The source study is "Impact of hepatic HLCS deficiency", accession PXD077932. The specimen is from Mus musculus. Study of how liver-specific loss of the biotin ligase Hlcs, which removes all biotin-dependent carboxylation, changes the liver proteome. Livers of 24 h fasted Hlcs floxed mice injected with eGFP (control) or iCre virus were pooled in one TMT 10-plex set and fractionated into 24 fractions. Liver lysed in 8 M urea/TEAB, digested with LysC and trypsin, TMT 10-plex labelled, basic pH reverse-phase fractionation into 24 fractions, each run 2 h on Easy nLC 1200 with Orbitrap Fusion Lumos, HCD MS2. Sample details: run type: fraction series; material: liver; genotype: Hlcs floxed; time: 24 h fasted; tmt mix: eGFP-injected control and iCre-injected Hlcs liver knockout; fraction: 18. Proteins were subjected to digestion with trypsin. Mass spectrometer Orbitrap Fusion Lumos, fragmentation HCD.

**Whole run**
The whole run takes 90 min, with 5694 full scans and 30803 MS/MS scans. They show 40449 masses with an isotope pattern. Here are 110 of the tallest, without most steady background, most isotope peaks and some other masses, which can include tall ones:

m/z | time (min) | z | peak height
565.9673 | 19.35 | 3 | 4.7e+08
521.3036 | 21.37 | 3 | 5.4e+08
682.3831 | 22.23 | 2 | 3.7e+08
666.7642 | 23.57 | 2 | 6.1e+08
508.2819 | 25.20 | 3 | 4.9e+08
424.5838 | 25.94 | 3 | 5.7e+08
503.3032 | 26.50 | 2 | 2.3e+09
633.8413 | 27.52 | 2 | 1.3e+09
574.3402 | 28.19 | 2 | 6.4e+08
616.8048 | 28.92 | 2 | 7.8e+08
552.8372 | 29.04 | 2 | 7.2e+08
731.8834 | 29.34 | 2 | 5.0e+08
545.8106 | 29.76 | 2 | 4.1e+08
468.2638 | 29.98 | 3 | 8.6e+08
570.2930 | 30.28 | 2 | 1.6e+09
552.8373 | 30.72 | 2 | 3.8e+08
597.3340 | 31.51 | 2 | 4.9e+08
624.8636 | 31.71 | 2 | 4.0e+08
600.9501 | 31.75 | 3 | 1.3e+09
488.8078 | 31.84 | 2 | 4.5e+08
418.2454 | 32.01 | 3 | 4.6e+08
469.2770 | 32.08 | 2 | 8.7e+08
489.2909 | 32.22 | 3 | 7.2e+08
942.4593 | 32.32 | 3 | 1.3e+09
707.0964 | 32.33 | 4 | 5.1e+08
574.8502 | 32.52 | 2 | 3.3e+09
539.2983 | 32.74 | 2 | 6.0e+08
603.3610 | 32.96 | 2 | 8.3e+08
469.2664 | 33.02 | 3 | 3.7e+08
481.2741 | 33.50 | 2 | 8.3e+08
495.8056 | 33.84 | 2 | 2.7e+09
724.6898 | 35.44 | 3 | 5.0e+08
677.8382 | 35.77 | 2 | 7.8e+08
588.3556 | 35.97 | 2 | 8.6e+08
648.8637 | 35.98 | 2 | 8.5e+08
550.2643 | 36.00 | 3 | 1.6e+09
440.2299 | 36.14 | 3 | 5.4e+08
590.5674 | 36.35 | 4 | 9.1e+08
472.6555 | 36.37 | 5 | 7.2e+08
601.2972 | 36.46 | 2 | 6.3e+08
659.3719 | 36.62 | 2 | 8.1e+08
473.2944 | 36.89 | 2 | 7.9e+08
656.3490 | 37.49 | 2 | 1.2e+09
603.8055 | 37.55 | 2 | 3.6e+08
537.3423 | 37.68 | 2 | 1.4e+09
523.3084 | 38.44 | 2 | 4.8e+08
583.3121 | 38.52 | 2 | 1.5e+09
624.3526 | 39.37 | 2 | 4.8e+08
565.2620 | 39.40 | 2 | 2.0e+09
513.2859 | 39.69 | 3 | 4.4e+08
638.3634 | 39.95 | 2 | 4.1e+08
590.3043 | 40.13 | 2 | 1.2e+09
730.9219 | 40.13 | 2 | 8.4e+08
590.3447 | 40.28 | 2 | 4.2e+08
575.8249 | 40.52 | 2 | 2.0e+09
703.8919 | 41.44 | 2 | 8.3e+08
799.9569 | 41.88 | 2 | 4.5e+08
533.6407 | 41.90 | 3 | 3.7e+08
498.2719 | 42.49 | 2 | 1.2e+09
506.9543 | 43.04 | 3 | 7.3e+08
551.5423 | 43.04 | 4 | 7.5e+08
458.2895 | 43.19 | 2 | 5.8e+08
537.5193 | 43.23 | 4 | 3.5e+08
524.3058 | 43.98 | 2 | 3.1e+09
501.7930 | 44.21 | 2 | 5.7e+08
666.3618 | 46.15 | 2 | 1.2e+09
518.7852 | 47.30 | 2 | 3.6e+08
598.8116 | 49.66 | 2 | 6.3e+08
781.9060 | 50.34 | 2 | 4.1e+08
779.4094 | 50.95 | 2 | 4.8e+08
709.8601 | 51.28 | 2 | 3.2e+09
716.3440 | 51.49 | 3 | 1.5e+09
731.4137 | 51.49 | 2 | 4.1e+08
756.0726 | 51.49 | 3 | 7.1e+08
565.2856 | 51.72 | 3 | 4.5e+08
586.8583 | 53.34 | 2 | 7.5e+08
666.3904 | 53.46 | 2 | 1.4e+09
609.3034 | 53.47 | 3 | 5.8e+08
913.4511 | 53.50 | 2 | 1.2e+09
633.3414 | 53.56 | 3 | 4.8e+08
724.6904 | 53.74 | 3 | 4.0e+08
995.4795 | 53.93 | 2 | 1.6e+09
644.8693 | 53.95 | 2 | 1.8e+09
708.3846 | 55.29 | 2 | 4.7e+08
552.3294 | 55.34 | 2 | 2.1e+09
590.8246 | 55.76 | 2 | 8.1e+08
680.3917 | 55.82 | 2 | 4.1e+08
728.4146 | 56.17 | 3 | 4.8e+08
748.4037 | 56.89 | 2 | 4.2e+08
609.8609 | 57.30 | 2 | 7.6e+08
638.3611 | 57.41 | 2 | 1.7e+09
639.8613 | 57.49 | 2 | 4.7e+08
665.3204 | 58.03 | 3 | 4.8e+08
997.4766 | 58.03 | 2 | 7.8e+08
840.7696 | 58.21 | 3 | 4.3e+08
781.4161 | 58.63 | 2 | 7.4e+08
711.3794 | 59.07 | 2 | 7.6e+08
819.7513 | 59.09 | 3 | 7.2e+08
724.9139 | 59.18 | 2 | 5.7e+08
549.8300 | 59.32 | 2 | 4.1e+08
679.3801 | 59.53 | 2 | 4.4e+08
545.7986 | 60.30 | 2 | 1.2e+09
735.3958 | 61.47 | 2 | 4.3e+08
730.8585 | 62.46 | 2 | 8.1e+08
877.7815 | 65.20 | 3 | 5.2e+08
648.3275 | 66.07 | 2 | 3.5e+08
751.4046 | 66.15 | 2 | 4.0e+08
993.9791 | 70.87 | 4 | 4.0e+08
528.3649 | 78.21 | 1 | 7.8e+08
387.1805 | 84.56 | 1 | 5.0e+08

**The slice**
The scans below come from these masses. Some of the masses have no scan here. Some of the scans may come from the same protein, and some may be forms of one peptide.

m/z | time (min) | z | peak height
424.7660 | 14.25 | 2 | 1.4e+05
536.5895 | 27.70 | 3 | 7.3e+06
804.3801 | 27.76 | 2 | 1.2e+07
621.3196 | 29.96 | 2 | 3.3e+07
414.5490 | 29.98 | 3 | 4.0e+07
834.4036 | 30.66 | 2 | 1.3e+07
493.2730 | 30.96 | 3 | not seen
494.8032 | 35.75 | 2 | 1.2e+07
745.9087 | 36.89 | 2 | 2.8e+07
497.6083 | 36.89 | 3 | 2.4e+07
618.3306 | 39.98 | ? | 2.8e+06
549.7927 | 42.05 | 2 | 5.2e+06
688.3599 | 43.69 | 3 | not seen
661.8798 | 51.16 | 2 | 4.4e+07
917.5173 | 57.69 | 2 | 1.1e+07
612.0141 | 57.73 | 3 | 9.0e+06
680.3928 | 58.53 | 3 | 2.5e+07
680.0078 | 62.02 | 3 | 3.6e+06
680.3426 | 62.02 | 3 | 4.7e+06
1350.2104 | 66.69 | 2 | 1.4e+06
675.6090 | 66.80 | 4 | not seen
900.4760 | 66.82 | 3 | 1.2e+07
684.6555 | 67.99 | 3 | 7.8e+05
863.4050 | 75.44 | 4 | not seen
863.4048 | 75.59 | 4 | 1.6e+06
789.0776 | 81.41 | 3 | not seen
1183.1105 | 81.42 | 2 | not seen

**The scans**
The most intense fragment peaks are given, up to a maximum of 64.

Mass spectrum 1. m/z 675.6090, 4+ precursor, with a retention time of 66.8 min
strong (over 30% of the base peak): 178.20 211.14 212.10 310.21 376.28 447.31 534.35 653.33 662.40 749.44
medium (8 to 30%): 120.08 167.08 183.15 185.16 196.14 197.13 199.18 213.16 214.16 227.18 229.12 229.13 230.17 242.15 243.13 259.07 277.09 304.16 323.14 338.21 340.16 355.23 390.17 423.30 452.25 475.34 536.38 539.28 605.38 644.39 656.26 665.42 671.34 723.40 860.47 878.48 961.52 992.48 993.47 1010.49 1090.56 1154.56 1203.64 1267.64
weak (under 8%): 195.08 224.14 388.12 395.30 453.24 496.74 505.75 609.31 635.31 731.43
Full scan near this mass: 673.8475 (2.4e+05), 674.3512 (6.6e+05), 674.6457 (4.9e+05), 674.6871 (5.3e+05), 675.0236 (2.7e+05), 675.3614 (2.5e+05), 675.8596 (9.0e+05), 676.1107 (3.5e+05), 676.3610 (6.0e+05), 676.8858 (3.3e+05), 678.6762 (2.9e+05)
Plausible peptides:
  QLIDSNPNQPLVILEM(+15.99)ESGASAK(+229.16), almost certain
What each peak is: 183.15 int. PL-28, 185.16 int. LV-28, 199.18 int. LI-28, 211.14 int. PL, 212.10 int. NP, 213.16 int. LV, 214.16 a2, 224.14 b2-18, 227.18 int. LI, 229.12 int. ID, 230.17 cleaved tag, 242.15 b2, 243.13 int. LE, 259.07 int. EM(+15.99)-18, 277.09 int. EM(+15.99), 310.21 int. PLV, 338.21 b3-17, 340.16 int. PNQ, 355.23 b3, 376.28 y1, 390.17 int. LEM(+15.99), 423.30 int. PLVI, 447.31 y2, 452.25 b4-18, 453.24 b4-17, 534.35 y3, 536.38 int. PLVIL, 539.28 b5-18, 605.38 y4, 644.39 y5-18, 653.33 b6-18, 662.40 y5, 665.42 int. PLVILE, 671.34 b6, 731.43 y6-18, 749.44 y6, 860.47 y7-18, 878.48 y7, 961.52 y8-64, 992.48 b9-18, 993.47 b9-17, 1010.49 b9, 1090.56 y9-64, 1154.56 y9, 1203.64 y10-64, 1267.64 y10

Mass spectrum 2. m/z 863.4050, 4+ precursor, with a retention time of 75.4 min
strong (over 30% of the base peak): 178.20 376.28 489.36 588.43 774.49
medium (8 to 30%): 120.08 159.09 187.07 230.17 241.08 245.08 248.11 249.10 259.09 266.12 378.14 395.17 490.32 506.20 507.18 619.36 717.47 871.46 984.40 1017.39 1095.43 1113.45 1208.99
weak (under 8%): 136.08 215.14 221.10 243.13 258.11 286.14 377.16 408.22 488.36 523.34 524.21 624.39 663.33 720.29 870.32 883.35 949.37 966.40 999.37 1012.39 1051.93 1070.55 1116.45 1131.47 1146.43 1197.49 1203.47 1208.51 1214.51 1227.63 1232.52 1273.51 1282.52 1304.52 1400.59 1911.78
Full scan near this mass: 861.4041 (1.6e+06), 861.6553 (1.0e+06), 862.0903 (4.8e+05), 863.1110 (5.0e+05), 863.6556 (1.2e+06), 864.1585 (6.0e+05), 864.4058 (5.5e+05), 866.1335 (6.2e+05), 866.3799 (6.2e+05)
Plausible peptides:
  QHEEPESFFTWFTDHSDAGADELGEVIK(+229.16), highly likely
What each peak is: 120.08 imm(F), 159.09 imm(W), 187.07 int. DA, 215.14 int. EL-28, 230.17 cleaved tag, 241.08 int. EE-18, 243.13 int. EL, 245.08 int. DE, 248.11 b2-18, 249.10 b2-17, 259.09 int. EE, 266.12 b2, 286.14 int. GEV, 376.28 y1, 377.16 b3-18, 378.14 b3-17, 395.17 b3, 489.36 y2, 506.20 b4-18, 507.18 b4-17, 524.21 b4, 588.43 y3, 717.47 y4, 774.49 y5, 966.40 b8-18, 984.40 b8, 1051.93 b17-18^2, 1116.45 b19-17^2, 1131.47 b9, 1208.99 b21-18^2, 1214.51 b10-18, 1232.52 b10, 1273.51 b22-18^2, 1282.52 b22^2, 1400.59 b11-18

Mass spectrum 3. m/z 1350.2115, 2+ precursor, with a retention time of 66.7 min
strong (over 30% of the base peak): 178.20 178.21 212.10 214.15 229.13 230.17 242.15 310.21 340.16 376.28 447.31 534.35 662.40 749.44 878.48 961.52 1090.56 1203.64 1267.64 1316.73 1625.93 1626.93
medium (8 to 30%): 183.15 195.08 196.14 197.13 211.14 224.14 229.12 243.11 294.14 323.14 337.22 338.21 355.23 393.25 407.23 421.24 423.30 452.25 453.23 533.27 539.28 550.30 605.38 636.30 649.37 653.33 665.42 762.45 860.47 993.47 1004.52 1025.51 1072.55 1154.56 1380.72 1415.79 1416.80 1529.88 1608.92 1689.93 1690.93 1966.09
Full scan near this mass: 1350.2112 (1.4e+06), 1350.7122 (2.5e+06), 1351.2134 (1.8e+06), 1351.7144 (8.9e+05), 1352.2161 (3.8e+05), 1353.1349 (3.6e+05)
The same neutral mass as scan 1, in a different charge state and at about the same time. The peaks in common include scan 1's y2, y3, y4, y5, y6, y7, y9 and y10.
Plausible peptides:
  QLIDSNPNQPLVILEM(+15.99)ESGASAK(+229.16), almost certain
What each peak is: 214.15 a2, 224.14 b2-18, 230.17 cleaved tag, 242.15 b2, 310.21 int. PLV, 337.22 b3-18, 338.21 b3-17, 340.16 int. PNQ, 355.23 b3, 376.28 y1, 423.30 int. PLVI, 447.31 y2, 452.25 b4-18, 453.23 b4-17, 534.35 y3, 539.28 b5-18, 550.30 int. PNQPL, 605.38 y4, 649.37 int. PNQPLV, 653.33 b6-18, 662.40 y5, 665.42 int. PLVILE, 749.44 y6, 860.47 y7-18, 878.48 y7, 961.52 y8-64, 993.47 b9-17, 1025.51 y8, 1090.56 y9-64, 1154.56 y9, 1203.64 y10-64, 1267.64 y10, 1316.73 y11-64, 1380.72 y11, 1415.79 y12-64, 1416.80 y12-64 iso1, 1625.93 y14-64, 1626.93 y14-64 iso1, 1689.93 y14

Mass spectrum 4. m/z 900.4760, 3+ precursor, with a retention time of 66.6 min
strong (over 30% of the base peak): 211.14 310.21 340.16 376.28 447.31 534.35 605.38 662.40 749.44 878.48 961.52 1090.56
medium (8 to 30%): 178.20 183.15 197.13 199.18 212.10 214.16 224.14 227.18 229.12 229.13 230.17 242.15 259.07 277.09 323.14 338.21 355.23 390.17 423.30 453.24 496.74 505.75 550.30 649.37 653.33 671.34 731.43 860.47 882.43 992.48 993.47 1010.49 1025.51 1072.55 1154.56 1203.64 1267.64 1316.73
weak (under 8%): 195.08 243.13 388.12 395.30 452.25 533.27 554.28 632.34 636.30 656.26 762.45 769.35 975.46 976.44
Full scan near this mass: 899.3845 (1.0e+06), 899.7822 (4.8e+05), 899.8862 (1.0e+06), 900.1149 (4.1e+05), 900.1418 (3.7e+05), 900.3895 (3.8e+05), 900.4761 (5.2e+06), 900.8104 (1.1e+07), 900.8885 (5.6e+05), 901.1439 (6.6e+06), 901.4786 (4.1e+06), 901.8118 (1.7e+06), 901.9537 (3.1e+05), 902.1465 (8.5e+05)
The same neutral mass as scan 1, in a different charge state and at about the same time. Recurring here: scan 1's y2, y3, y4, y5, y6, y7, y9 and y10.
Plausible peptides:
  QLIDSNPNQPLVILEM(+15.99)ESGASAK(+229.16), almost certain
What each peak is: 183.15 int. PL-28, 199.18 int. LI-28, 211.14 int. PL, 212.10 int. NP, 214.16 a2, 224.14 b2-18, 227.18 int. LI, 229.12 int. ID, 230.17 cleaved tag, 242.15 b2, 243.13 int. LE, 259.07 int. EM(+15.99)-18, 277.09 int. EM(+15.99), 310.21 int. PLV, 338.21 b3-17, 340.16 int. PNQ, 355.23 b3, 376.28 y1, 390.17 int. LEM(+15.99), 423.30 int. PLVI, 447.31 y2, 452.25 b4-18, 453.24 b4-17, 534.35 y3, 550.30 int. PNQPL, 605.38 y4, 649.37 int. PNQPLV, 653.33 b6-18, 662.40 y5, 671.34 b6, 731.43 y6-18, 749.44 y6, 860.47 y7-18, 878.48 y7, 882.43 b8, 961.52 y8-64, 992.48 b9-18, 993.47 b9-17, 1010.49 b9, 1025.51 y8, 1090.56 y9-64, 1154.56 y9, 1203.64 y10-64, 1267.64 y10, 1316.73 y11-64

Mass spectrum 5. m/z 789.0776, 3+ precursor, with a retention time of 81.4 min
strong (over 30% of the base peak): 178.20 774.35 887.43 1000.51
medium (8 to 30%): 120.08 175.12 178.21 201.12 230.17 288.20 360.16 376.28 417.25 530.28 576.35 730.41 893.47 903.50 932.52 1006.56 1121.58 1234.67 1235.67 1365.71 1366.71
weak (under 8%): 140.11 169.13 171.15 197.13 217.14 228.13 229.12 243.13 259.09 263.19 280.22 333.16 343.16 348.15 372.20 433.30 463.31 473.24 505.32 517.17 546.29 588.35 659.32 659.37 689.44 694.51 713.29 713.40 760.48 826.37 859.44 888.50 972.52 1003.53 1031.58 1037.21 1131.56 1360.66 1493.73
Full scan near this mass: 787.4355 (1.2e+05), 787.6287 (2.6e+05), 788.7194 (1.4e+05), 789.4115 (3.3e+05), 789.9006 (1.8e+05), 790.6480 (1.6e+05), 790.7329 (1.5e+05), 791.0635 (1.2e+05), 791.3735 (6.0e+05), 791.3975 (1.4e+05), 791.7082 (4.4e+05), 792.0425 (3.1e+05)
Plausible peptides:
  (+229.16)-GAGDEDLIMLDIYAIEELR, almost certain
What each peak is: 175.12 y1, 201.12 int. DL-28, 229.12 int. DL, 230.17 cleaved tag, 243.13 int. IE, 259.09 int. EE, 288.20 y2, 360.16 int. MLD, 417.25 y3, 473.24 int. DLIM, 530.28 b4, 546.29 y4, 659.32 b5, 659.37 y5, 730.41 y6, 774.35 b6, 859.44 a7, 887.43 b7, 893.47 y7, 972.52 a8, 1000.51 b8, 1006.56 y8, 1121.58 y9, 1131.56 b9, 1234.67 y10, 1235.67 y10 iso1, 1365.71 y11

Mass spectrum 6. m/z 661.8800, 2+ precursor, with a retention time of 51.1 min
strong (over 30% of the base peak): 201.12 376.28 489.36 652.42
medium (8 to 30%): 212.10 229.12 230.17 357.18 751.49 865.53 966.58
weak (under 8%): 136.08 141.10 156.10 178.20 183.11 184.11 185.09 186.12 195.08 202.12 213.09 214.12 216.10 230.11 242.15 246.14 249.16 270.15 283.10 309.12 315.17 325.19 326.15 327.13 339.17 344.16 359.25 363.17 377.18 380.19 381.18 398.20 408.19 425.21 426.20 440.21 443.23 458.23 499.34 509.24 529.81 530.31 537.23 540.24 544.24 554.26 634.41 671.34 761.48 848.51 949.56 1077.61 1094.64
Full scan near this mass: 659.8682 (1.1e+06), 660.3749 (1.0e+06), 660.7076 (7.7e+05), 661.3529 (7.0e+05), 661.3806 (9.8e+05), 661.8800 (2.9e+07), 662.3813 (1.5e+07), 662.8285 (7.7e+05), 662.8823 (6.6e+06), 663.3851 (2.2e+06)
Plausible peptides:
  DIQTNVYIK(+229.16), almost certain
What each peak is: 136.08 imm(Y), 186.12 int. NV-28, 201.12 a2, 202.12 int. QT-28, 212.10 int. QT-18, 214.12 int. NV, 216.10 int. TN, 229.12 b2, 230.11 int. QT, 230.17 cleaved tag, 242.15 int. IQ, 315.17 int. TNV, 326.15 int. QTN-18, 339.17 b3-18, 344.16 int. QTN, 357.18 b3, 359.25 y1-17, 376.28 y1, 377.18 int. NVY, 440.21 b4-18, 443.23 int. QTNV, 458.23 b4, 489.36 y2, 554.26 b5-18, 634.41 y3-18, 652.42 y3, 671.34 b6, 751.49 y4, 848.51 y5-17, 865.53 y5, 949.56 y6-17, 966.58 y6, 1077.61 y7-17, 1094.64 y7

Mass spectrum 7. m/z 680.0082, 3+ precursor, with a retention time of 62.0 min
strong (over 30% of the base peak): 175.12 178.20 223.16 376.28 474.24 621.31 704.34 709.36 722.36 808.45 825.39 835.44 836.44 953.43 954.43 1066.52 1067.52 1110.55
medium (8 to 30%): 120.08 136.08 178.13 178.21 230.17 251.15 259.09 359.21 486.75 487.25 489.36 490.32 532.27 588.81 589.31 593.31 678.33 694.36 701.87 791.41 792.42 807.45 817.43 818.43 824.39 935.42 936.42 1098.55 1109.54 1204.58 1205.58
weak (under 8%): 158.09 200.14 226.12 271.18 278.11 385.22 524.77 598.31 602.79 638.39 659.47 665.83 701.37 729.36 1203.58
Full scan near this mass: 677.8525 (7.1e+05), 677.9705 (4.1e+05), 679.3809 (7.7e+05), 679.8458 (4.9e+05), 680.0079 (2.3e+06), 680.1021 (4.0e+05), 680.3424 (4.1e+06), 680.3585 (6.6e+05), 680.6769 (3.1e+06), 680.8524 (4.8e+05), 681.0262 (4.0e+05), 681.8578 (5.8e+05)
Plausible peptides:
  (+229.16)-EDFTLHLEDGSYNIR, almost certain
What each peak is: 120.08 imm(F), 136.08 imm(Y), 158.09 y1-17, 175.12 y1, 223.16 int. LH-28, 230.17 cleaved tag, 251.15 int. LH, 271.18 y2-17, 278.11 int. YN, 359.21 b1, 385.22 y3-17, 474.24 b2, 486.75 b6^2, 487.25 b6^2 iso1, 593.31 a3, 621.31 b3, 694.36 a4, 704.34 b4-18, 709.36 y6, 722.36 b4, 807.45 a5, 817.43 b5-18, 818.43 b5-18 iso1, 824.39 y7, 835.44 b5, 935.42 y8-18, 953.43 y8, 1066.52 y9, 1203.58 y10

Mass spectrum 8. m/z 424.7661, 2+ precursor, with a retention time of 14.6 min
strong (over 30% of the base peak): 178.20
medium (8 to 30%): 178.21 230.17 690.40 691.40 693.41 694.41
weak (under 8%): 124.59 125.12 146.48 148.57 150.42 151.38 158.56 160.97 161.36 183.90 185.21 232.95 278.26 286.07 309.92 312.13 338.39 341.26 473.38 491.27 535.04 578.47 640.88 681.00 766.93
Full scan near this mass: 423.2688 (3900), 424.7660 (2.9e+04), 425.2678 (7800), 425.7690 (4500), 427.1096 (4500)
Plausible peptides: none found

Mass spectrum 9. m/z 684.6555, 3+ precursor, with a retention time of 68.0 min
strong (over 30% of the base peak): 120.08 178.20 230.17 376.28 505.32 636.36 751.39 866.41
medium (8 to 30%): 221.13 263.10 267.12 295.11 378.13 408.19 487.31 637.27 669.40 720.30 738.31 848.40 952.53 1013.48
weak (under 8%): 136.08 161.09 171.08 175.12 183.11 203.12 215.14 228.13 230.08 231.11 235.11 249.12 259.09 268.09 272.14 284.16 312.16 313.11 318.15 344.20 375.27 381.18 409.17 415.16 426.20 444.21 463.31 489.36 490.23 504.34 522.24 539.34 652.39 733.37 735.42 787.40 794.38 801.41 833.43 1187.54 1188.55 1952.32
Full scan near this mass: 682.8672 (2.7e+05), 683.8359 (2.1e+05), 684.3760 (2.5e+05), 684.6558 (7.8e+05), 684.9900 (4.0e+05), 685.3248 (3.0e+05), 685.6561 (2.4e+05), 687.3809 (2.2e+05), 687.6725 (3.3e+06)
Plausible peptides:
  M(+15.99)FLNDTLSTFDDMEK(+229.16), almost certain
What each peak is: 120.08 imm(F), 215.14 int. TL, 221.13 int. TF-28, 228.13 int. LN, 230.08 int. ND, 230.17 cleaved tag, 231.11 b2-64, 235.11 int. FD-28, 249.12 int. TF, 263.10 int. FD, 267.12 a2, 295.11 b2, 344.20 b3-64, 376.28 y1, 378.13 int. FDD, 408.19 b3, 444.21 int. LNDT, 487.31 y2-18, 490.23 int. FLND, 505.32 y2, 522.24 b4, 636.36 y3, 637.27 b5, 720.30 b6-18, 733.37 y4-18, 738.31 b6, 751.39 y4, 787.40 b7-64, 848.40 y5-18, 866.41 y5, 1013.48 y6

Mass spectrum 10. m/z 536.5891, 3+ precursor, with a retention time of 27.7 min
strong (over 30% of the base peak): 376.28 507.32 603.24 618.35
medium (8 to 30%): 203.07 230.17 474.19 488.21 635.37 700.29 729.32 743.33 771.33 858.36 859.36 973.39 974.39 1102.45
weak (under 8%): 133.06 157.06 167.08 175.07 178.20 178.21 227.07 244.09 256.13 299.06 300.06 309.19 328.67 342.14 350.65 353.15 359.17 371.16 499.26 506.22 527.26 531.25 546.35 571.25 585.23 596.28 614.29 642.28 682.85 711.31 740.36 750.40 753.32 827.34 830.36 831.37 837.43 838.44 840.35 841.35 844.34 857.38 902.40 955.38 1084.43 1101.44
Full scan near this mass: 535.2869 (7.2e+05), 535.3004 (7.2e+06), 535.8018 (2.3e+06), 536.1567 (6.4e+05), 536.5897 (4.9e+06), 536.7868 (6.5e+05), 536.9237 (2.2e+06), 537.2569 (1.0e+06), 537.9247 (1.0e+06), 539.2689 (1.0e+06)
Plausible peptides:
  (+42.01)-SDSRDPASDQMK(+229.16), almost certain
What each peak is: 175.07 int. DS-28, 203.07 int. DS, 227.07 b2-18, 230.17 cleaved tag, 244.09 int. DQ, 256.13 int. PAS, 350.65 b6^2, 359.17 int. DSR, 371.16 int. DPAS, 376.28 y1, 474.19 int. DSRD, 488.21 b4, 507.32 y2, 585.23 b5-18, 603.24 b5, 618.35 y3-17, 635.37 y3, 700.29 b6, 743.33 a7, 750.40 y4, 753.32 b7-18, 771.33 b7, 830.36 a8, 837.43 y5, 838.44 y5 iso1, 840.35 b8-18, 841.35 b8-18 iso1, 858.36 b8, 955.38 b9-18, 973.39 b9, 1101.44 b10

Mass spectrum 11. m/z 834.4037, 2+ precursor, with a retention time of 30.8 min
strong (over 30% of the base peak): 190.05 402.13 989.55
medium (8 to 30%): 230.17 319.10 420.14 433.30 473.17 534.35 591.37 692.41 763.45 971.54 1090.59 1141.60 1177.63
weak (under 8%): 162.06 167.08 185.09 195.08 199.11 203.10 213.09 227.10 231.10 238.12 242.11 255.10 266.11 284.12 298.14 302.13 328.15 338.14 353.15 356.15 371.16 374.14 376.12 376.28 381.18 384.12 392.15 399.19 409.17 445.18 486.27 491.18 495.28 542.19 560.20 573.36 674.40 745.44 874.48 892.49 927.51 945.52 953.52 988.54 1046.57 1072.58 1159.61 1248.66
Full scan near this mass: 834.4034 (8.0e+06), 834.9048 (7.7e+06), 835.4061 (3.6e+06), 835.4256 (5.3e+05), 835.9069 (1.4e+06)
Plausible peptides:
  (+42.01)-M(+15.99)ETASTPEATGTGK(+229.16), almost certain
What each peak is: 162.06 a1, 190.05 b1, 199.11 int. TP, 203.10 int. ET-28, 213.09 int. ET-18, 227.10 int. PE, 230.17 cleaved tag, 231.10 int. ET, 255.10 b2-64, 284.12 int. ETA-18, 298.14 int. PEA, 302.13 int. ETA, 319.10 b2, 328.15 int. TPE, 356.15 b3-64, 376.28 y1, 392.15 a3, 399.19 int. TPEA, 402.13 b3-18, 420.14 b3, 433.30 y2, 473.17 b4-18, 486.27 y8-18^2, 491.18 b4, 495.28 y8^2, 534.35 y3, 560.20 b5-18, 573.36 y4-18, 591.37 y4, 674.40 y5-18, 692.41 y5, 745.44 y6-18, 763.45 y6, 874.48 y7-18, 892.49 y7, 971.54 y8-18, 989.55 y8, 1072.58 y9-18, 1090.59 y9, 1159.61 y10-18, 1177.63 y10, 1248.66 y11

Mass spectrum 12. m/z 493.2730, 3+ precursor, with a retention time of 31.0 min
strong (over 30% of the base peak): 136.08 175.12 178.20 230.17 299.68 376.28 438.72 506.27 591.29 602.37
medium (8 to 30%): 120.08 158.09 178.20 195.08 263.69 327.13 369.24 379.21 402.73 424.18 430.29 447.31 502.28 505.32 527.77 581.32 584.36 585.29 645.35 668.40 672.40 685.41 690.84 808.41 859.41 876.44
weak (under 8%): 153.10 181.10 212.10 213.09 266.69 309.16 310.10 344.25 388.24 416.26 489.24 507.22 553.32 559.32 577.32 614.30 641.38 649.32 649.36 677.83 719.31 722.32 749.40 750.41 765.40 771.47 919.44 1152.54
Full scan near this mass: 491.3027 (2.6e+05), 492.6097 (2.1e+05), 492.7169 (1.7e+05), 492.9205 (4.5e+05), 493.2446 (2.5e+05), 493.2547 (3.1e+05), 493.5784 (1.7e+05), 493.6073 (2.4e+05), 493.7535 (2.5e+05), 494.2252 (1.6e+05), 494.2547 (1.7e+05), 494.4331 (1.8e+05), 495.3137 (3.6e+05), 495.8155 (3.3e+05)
Plausible peptides:
  (+229.16)-RPDYDPEK(+229.16), almost certain
What each peak is: 136.08 imm(Y), 230.17 cleaved tag, 299.68 b3^2, 376.28 y1, 438.72 b5^2, 489.24 y6-18^2, 505.32 y2, 581.32 b3-17, 584.36 y3-18, 602.37 y3, 859.41 b5-17, 876.44 b5
Likely interfering peptide: (+229.16)-VTM(+15.99)ATHPDGFR/3 at m/z 492.92, with 175.12 y1, 379.21 y3, 430.29 b2, 577.32 b3, 591.29 y5, 749.40 b5

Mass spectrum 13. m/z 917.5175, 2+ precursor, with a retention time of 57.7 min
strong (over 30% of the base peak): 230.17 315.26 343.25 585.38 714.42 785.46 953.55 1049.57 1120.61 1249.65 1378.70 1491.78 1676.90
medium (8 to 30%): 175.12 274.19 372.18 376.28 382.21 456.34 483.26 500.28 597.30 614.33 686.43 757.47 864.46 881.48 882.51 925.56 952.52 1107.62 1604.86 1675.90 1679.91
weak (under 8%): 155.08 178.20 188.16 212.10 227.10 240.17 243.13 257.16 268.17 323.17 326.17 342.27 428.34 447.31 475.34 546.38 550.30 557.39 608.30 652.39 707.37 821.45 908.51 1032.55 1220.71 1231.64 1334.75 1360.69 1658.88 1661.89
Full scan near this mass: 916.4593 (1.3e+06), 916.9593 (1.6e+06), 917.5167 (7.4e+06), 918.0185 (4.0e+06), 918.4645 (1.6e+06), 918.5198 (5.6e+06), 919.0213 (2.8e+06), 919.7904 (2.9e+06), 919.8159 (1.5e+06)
Plausible peptides:
  (+229.16)-IIEEAPAPGINPEVR, almost certain
What each peak is: 155.08 int. PG, 175.12 y1, 212.10 int. NP, 227.10 int. PE, 230.17 cleaved tag, 243.13 int. IE, 257.16 y2-17, 268.17 int. PGI, 274.19 y2, 315.26 a1, 323.17 int. PAPG, 326.17 int. PEV, 343.25 b1, 372.18 int. IEE, 382.21 int. PGIN, 428.34 a2, 456.34 b2, 483.26 y4-17, 500.28 y4, 550.30 int. PAPGIN, 557.39 a3, 585.38 b3, 597.30 y5-17, 608.30 int. PGINPE, 614.33 y5, 686.43 a4, 714.42 b4, 757.47 a5, 785.46 b5, 864.46 y8-17, 881.48 y8, 882.51 b6, 908.51 precursor-18^2, 925.56 a7, 952.52 y9, 953.55 b7, 1032.55 y10-17, 1049.57 y10, 1107.62 b9, 1120.61 y11, 1220.71 b10, 1231.64 y12-18, 1249.65 y12, 1334.75 b11, 1360.69 y13-18, 1378.70 y13, 1491.78 y14

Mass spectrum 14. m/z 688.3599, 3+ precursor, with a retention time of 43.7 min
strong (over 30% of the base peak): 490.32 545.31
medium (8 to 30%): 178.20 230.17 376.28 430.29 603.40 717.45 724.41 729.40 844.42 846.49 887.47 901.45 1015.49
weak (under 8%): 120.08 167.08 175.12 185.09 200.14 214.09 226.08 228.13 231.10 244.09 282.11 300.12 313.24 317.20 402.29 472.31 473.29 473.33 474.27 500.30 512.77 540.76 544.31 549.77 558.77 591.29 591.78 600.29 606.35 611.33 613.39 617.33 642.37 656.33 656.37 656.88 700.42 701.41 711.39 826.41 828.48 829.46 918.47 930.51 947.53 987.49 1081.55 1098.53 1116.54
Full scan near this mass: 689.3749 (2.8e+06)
Plausible peptides:
  (+229.16)-SIDPSDGNTTENINK(+229.16), almost certain
What each peak is: 167.08 int. PS-18, 185.09 int. PS, 200.14 int. NI-28, 226.08 int. EN-18, 228.13 int. NI, 230.17 cleaved tag, 231.10 int. TE, 244.09 int. EN, 282.11 int. DPS-18, 300.12 int. DPS, 317.20 b1, 376.28 y1, 402.29 a2, 430.29 b2, 472.31 y2-18, 473.29 y2-17, 474.27 y6^2, 490.32 y2, 545.31 b3, 603.40 y3, 642.37 b4, 700.42 y4-17, 701.41 a5, 711.39 b5-18, 717.45 y4, 729.40 b5, 826.41 b6-18, 828.48 y5-18, 829.46 y5-17, 844.42 b6, 846.49 y5, 901.45 b7, 930.51 y6-17, 947.53 y6, 987.49 a8, 1015.49 b8, 1098.53 b9-18, 1116.54 b9

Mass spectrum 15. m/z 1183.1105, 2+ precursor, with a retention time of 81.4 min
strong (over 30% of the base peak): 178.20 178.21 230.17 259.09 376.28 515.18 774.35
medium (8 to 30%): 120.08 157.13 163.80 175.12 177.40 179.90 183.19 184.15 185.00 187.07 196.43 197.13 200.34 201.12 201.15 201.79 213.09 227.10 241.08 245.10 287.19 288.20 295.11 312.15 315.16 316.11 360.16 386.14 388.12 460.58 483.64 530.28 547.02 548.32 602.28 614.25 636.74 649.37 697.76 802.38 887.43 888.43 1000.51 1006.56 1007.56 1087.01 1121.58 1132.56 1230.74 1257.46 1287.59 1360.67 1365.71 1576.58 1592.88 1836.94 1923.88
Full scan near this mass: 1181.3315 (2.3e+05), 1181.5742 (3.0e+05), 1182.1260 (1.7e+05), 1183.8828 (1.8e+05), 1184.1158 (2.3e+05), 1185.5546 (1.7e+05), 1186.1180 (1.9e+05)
Same neutral mass as scan 5, at another charge and at about the same time. Recurring here: scan 5's b6, b7, b8, y1, y2, y8, y9 and y11.
Plausible peptides:
  (+229.16)-GAGDEDLIMLDIYAIEELR, almost certain
What each peak is: 175.12 y1, 230.17 cleaved tag, 287.19 b1, 288.20 y2, 530.28 b4, 774.35 b6, 887.43 b7, 1000.51 b8, 1006.56 y8, 1007.56 y8 iso1, 1121.58 y9, 1365.71 y11

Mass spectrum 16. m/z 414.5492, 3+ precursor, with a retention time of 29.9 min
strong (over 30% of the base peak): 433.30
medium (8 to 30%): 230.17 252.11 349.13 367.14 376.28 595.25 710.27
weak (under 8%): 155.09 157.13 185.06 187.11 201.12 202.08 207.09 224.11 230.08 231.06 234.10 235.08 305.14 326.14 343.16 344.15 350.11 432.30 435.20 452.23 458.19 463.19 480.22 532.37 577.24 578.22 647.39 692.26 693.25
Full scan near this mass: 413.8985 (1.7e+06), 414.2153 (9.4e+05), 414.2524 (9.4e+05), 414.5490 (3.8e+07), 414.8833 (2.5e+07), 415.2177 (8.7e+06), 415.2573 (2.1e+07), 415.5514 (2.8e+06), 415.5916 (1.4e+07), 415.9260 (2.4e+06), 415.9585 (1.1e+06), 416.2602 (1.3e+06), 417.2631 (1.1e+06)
Plausible peptides:
  HNDLDDVGK(+229.16), almost certain
What each peak is: 202.08 int. ND-28, 224.11 a2, 230.08 int. ND, 230.17 cleaved tag, 231.06 int. DD, 234.10 b2-18, 235.08 b2-17, 252.11 b2, 343.16 int. NDL, 344.15 int. DLD, 349.13 b3-18, 350.11 b3-17, 367.14 b3, 376.28 y1, 433.30 y2, 452.23 a4, 458.19 int. NDLD, 463.19 b4-17, 480.22 b4, 532.37 y3, 577.24 b5-18, 578.22 b5-17, 595.25 b5, 647.39 y4, 692.26 b6-18, 693.25 b6-17, 710.27 b6

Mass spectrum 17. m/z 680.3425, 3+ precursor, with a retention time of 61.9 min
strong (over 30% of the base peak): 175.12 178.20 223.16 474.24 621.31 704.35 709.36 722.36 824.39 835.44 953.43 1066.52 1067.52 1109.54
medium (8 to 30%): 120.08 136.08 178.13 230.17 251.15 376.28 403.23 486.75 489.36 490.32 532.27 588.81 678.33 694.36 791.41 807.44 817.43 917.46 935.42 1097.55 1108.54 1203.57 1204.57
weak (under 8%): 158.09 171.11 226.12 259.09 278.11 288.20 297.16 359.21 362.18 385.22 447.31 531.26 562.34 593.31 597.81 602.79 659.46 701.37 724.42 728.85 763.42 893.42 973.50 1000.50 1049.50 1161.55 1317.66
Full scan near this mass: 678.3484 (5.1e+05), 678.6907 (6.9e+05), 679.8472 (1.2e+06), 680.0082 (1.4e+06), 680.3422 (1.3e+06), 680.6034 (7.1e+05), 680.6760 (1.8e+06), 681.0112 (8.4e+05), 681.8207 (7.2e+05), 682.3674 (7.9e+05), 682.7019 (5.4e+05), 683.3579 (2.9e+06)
Plausible peptides:
  (+229.16)-EDFTLHLEDGSYNIR with an M+1 precursor, almost certain
What each peak is: 120.08 imm(F), 136.08 imm(Y), 158.09 y1-17, 175.12 y1, 223.16 int. LH-28, 230.17 cleaved tag, 251.15 int. LH, 278.11 int. YN, 288.20 y2, 359.21 b1, 385.22 y3-17, 474.24 b2, 486.75 b6^2, 593.31 a3, 621.31 b3, 694.36 a4, 704.35 b4-18, 709.36 y6, 722.36 b4, 807.44 a5, 817.43 b5-18, 824.39 y7, 835.44 b5, 935.42 y8-18, 953.43 y8, 1066.52 y9, 1067.52 y9 iso1, 1203.57 y10, 1204.57 y10 iso1

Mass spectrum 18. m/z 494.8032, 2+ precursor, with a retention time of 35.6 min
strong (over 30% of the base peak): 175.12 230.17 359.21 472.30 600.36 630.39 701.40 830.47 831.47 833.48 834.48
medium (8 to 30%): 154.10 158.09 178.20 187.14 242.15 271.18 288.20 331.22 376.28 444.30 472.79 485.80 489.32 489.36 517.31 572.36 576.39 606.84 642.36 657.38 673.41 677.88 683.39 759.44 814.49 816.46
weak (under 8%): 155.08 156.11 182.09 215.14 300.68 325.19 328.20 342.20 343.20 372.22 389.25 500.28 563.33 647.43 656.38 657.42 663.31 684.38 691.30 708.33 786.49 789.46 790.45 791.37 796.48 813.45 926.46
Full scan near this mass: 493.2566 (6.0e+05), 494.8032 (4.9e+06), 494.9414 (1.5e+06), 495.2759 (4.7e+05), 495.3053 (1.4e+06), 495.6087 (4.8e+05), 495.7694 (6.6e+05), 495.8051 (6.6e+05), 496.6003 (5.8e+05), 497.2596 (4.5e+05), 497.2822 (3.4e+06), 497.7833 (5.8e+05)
Plausible peptides:
  (+229.16)-ELAGTLR, highly likely
What each peak is: 158.09 y1-17, 175.12 y1, 187.14 int. TL-28, 215.14 int. TL, 230.17 cleaved tag, 242.15 int. LAG, 271.18 y2-17, 288.20 y2, 331.22 a1, 343.20 int. LAGT, 359.21 b1, 372.22 y3-17, 389.25 y3, 444.30 a2, 472.30 b2, 485.80 precursor-18^2, 500.28 y5-17, 517.31 y5, 572.36 a4, 600.36 b4, 630.39 y6, 673.41 a5, 683.39 b5-18, 701.40 b5, 786.49 a6, 796.48 b6-18, 814.49 b6

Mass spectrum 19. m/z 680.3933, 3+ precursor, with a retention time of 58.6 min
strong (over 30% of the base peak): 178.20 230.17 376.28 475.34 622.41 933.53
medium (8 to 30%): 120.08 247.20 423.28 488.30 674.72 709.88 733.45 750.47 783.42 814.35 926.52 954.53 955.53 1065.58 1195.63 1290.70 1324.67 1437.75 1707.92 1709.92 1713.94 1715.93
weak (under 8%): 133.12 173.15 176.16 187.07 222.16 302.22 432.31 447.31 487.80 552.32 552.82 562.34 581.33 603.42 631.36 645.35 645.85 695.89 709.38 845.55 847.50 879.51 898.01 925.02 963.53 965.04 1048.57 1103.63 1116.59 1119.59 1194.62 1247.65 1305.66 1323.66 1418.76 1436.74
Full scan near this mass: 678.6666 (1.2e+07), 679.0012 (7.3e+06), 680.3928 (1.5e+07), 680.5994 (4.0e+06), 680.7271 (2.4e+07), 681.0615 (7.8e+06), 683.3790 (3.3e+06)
Plausible peptides:
  (+229.16)-M(+15.99)LDIYAIEELRAK(+229.16), highly likely
What each peak is: 230.17 cleaved tag, 302.22 y3^2, 376.28 y1, 423.28 y5^2, 447.31 y2, 487.80 y6^2, 603.42 y3, 674.72 precursor-17^3, 845.55 y5, 1065.58 b7, 1194.62 b8, 1195.63 b8 iso1, 1305.66 b9-18, 1323.66 b9, 1418.76 b10-18, 1436.74 b10

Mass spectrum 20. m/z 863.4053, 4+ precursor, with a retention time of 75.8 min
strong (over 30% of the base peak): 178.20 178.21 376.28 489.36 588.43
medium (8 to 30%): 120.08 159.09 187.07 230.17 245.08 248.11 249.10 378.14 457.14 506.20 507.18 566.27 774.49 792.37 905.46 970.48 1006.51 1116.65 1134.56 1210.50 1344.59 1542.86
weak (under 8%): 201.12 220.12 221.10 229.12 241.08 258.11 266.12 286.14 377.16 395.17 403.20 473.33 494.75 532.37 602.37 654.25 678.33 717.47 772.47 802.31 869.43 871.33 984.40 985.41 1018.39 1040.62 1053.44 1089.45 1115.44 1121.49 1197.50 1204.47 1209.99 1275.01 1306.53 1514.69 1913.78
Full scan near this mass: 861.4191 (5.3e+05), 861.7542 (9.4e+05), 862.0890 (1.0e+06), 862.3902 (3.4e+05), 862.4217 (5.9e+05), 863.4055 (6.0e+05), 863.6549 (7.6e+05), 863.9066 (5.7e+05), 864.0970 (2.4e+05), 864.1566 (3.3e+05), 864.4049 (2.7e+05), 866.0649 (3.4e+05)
The same precursor as scan 2 and at about the same time. Shared peaks include that scan's b2, b3, b8, y1, y2, y3, y4 and y5.
Plausible peptides:
  QHEEPESFFTWFTDHSDAGADELGEVIK(+229.16), highly likely
What each peak is: 120.08 imm(F), 159.09 imm(W), 187.07 int. DA, 201.12 int. EV-28, 229.12 int. EV, 230.17 cleaved tag, 245.08 int. DE, 248.11 b2-18, 249.10 b2-17, 266.12 b2, 286.14 int. GEV, 376.28 y1, 377.16 b3-18, 378.14 b3-17, 395.17 b3, 489.36 y2, 506.20 b4-18, 507.18 b4-17, 588.43 y3, 717.47 y4, 774.49 y5, 984.40 b8, 985.41 b8 iso1

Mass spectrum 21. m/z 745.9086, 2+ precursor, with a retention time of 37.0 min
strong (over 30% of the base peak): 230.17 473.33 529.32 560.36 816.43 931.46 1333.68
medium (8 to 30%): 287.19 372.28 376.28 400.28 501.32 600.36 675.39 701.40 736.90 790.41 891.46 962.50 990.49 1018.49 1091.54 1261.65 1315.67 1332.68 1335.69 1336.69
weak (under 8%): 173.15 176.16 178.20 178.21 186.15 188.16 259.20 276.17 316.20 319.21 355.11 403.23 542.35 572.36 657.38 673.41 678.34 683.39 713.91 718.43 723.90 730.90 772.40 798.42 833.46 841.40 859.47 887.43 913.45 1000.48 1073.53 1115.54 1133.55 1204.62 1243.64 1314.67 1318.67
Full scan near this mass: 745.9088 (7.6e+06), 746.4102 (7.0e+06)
Plausible peptides:
  (+229.16)-GLEATDDSPK(+229.16), almost certain
What each peak is: 230.17 cleaved tag, 259.20 a1, 287.19 b1, 372.28 a2, 376.28 y1, 400.28 b2, 473.33 y2, 501.32 a3, 529.32 b3, 542.35 y3-18, 560.36 y3, 572.36 a4, 600.36 b4, 657.38 y4-18, 673.41 a5, 675.39 y4, 683.39 b5-18, 701.40 b5, 736.90 precursor-18^2, 772.40 y5-18, 790.41 y5, 798.42 b6-18, 816.43 b6, 891.46 y6, 913.45 b7-18, 931.46 b7, 962.50 y7, 990.49 a8, 1000.48 b8-18, 1018.49 b8, 1073.53 y8-18, 1091.54 y8, 1115.54 b9, 1204.62 y9

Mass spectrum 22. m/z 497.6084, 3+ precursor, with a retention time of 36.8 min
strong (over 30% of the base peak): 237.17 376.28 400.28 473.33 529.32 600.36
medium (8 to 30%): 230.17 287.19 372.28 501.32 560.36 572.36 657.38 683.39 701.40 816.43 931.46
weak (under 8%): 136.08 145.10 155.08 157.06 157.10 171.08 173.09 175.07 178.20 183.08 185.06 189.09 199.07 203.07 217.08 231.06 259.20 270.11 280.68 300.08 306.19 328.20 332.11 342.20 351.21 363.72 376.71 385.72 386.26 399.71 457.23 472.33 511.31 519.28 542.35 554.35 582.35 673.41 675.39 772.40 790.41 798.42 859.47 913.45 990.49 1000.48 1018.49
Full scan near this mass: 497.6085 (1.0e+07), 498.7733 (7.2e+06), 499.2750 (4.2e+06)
The same neutral mass as scan 21, in a different charge state and at about the same time. Recurring here: scan 21's b6, b7, b8, y1, y2, y3, y4 and y5.
Plausible peptides:
  (+229.16)-GLEATDDSPK(+229.16), almost certain
What each peak is: 145.10 int. AT-28, 155.08 int. AT-18, 173.09 int. AT, 175.07 int. DS-28, 185.06 int. DS-18, 189.09 int. TD-28, 199.07 int. TD-18, 203.07 int. DS, 217.08 int. TD, 230.17 cleaved tag, 231.06 int. DD, 237.17 y2^2, 259.20 a1, 280.68 y3^2, 287.19 b1, 332.11 int. TDD, 372.28 a2, 376.28 y1, 400.28 b2, 473.33 y2, 501.32 a3, 511.31 b3-18, 529.32 b3, 542.35 y3-18, 560.36 y3, 572.36 a4, 582.35 b4-18, 600.36 b4, 657.38 y4-18, 673.41 a5, 675.39 y4, 683.39 b5-18, 701.40 b5, 772.40 y5-18, 790.41 y5, 798.42 b6-18, 816.43 b6, 913.45 b7-18, 931.46 b7, 990.49 a8, 1000.48 b8-18, 1018.49 b8

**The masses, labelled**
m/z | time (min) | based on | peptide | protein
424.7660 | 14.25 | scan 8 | no label | -
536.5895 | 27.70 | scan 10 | (+42.01)-SDSRDPASDQMK(+229.16) | Cat
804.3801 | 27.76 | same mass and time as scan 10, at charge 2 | (+42.01)-SDSRDPASDQMK(+229.16) | Cat
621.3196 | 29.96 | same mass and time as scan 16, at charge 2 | HNDLDDVGK(+229.16) | Aars1
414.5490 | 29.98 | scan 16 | HNDLDDVGK(+229.16) | Aars1
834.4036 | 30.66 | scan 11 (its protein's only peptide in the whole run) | (+42.01)-M(+15.99)ETASTPEATGTGK(+229.16) | Pym1 (rests on one peptide)
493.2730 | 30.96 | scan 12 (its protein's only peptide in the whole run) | (+229.16)-RPDYDPEK(+229.16) | Cog5 (rests on one peptide)
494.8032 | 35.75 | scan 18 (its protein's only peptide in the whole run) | (+229.16)-ELAGTLR | Mypop (rests on one peptide)
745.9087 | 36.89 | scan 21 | (+229.16)-GLEATDDSPK(+229.16) | Aars1
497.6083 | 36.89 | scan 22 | (+229.16)-GLEATDDSPK(+229.16) | Aars1
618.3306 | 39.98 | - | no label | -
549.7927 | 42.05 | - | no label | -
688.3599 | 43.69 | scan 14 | (+229.16)-SIDPSDGNTTENINK(+229.16) | Cyp7a1
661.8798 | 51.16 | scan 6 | DIQTNVYIK(+229.16) | Psmd8
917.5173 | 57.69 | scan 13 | (+229.16)-IIEEAPAPGINPEVR | Mccc1
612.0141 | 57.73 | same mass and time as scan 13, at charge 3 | (+229.16)-IIEEAPAPGINPEVR | Mccc1
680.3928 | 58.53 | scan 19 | (+229.16)-M(+15.99)LDIYAIEELRAK(+229.16) | Aars1
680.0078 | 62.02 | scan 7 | (+229.16)-EDFTLHLEDGSYNIR | Cyp7a1
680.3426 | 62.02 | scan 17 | (+229.16)-EDFTLHLEDGSYNIR with an M+1 precursor | Cyp7a1
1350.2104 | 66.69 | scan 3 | QLIDSNPNQPLVILEM(+15.99)ESGASAK(+229.16) | Aars1
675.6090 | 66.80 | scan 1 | QLIDSNPNQPLVILEM(+15.99)ESGASAK(+229.16) | Aars1
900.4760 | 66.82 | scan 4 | QLIDSNPNQPLVILEM(+15.99)ESGASAK(+229.16) | Aars1
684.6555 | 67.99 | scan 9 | M(+15.99)FLNDTLSTFDDMEK(+229.16) | Cyp7a1
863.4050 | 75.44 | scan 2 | QHEEPESFFTWFTDHSDAGADELGEVIK(+229.16) | Set
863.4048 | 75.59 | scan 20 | QHEEPESFFTWFTDHSDAGADELGEVIK(+229.16) | Set
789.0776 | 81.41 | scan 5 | (+229.16)-GAGDEDLIMLDIYAIEELR | Aars1
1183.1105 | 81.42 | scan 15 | (+229.16)-GAGDEDLIMLDIYAIEELR | Aars1

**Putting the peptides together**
- Scans 1, 3, 4, 5, 15, 16, 19, 21 and 22: 5 peptides of Alanine--tRNA ligase, cytoplasmic (Aars1, Q8BGQ7). These scans cover residues 82-90, 456-486 and 847-869 of its 968 residues.
- Scans 7, 9, 14 and 17: 3 peptides of Cytochrome P450 7A1 (Cyp7a1, Q64505). These scans cover residues 113-127, 261-275 and 368-382 of its 503 residues.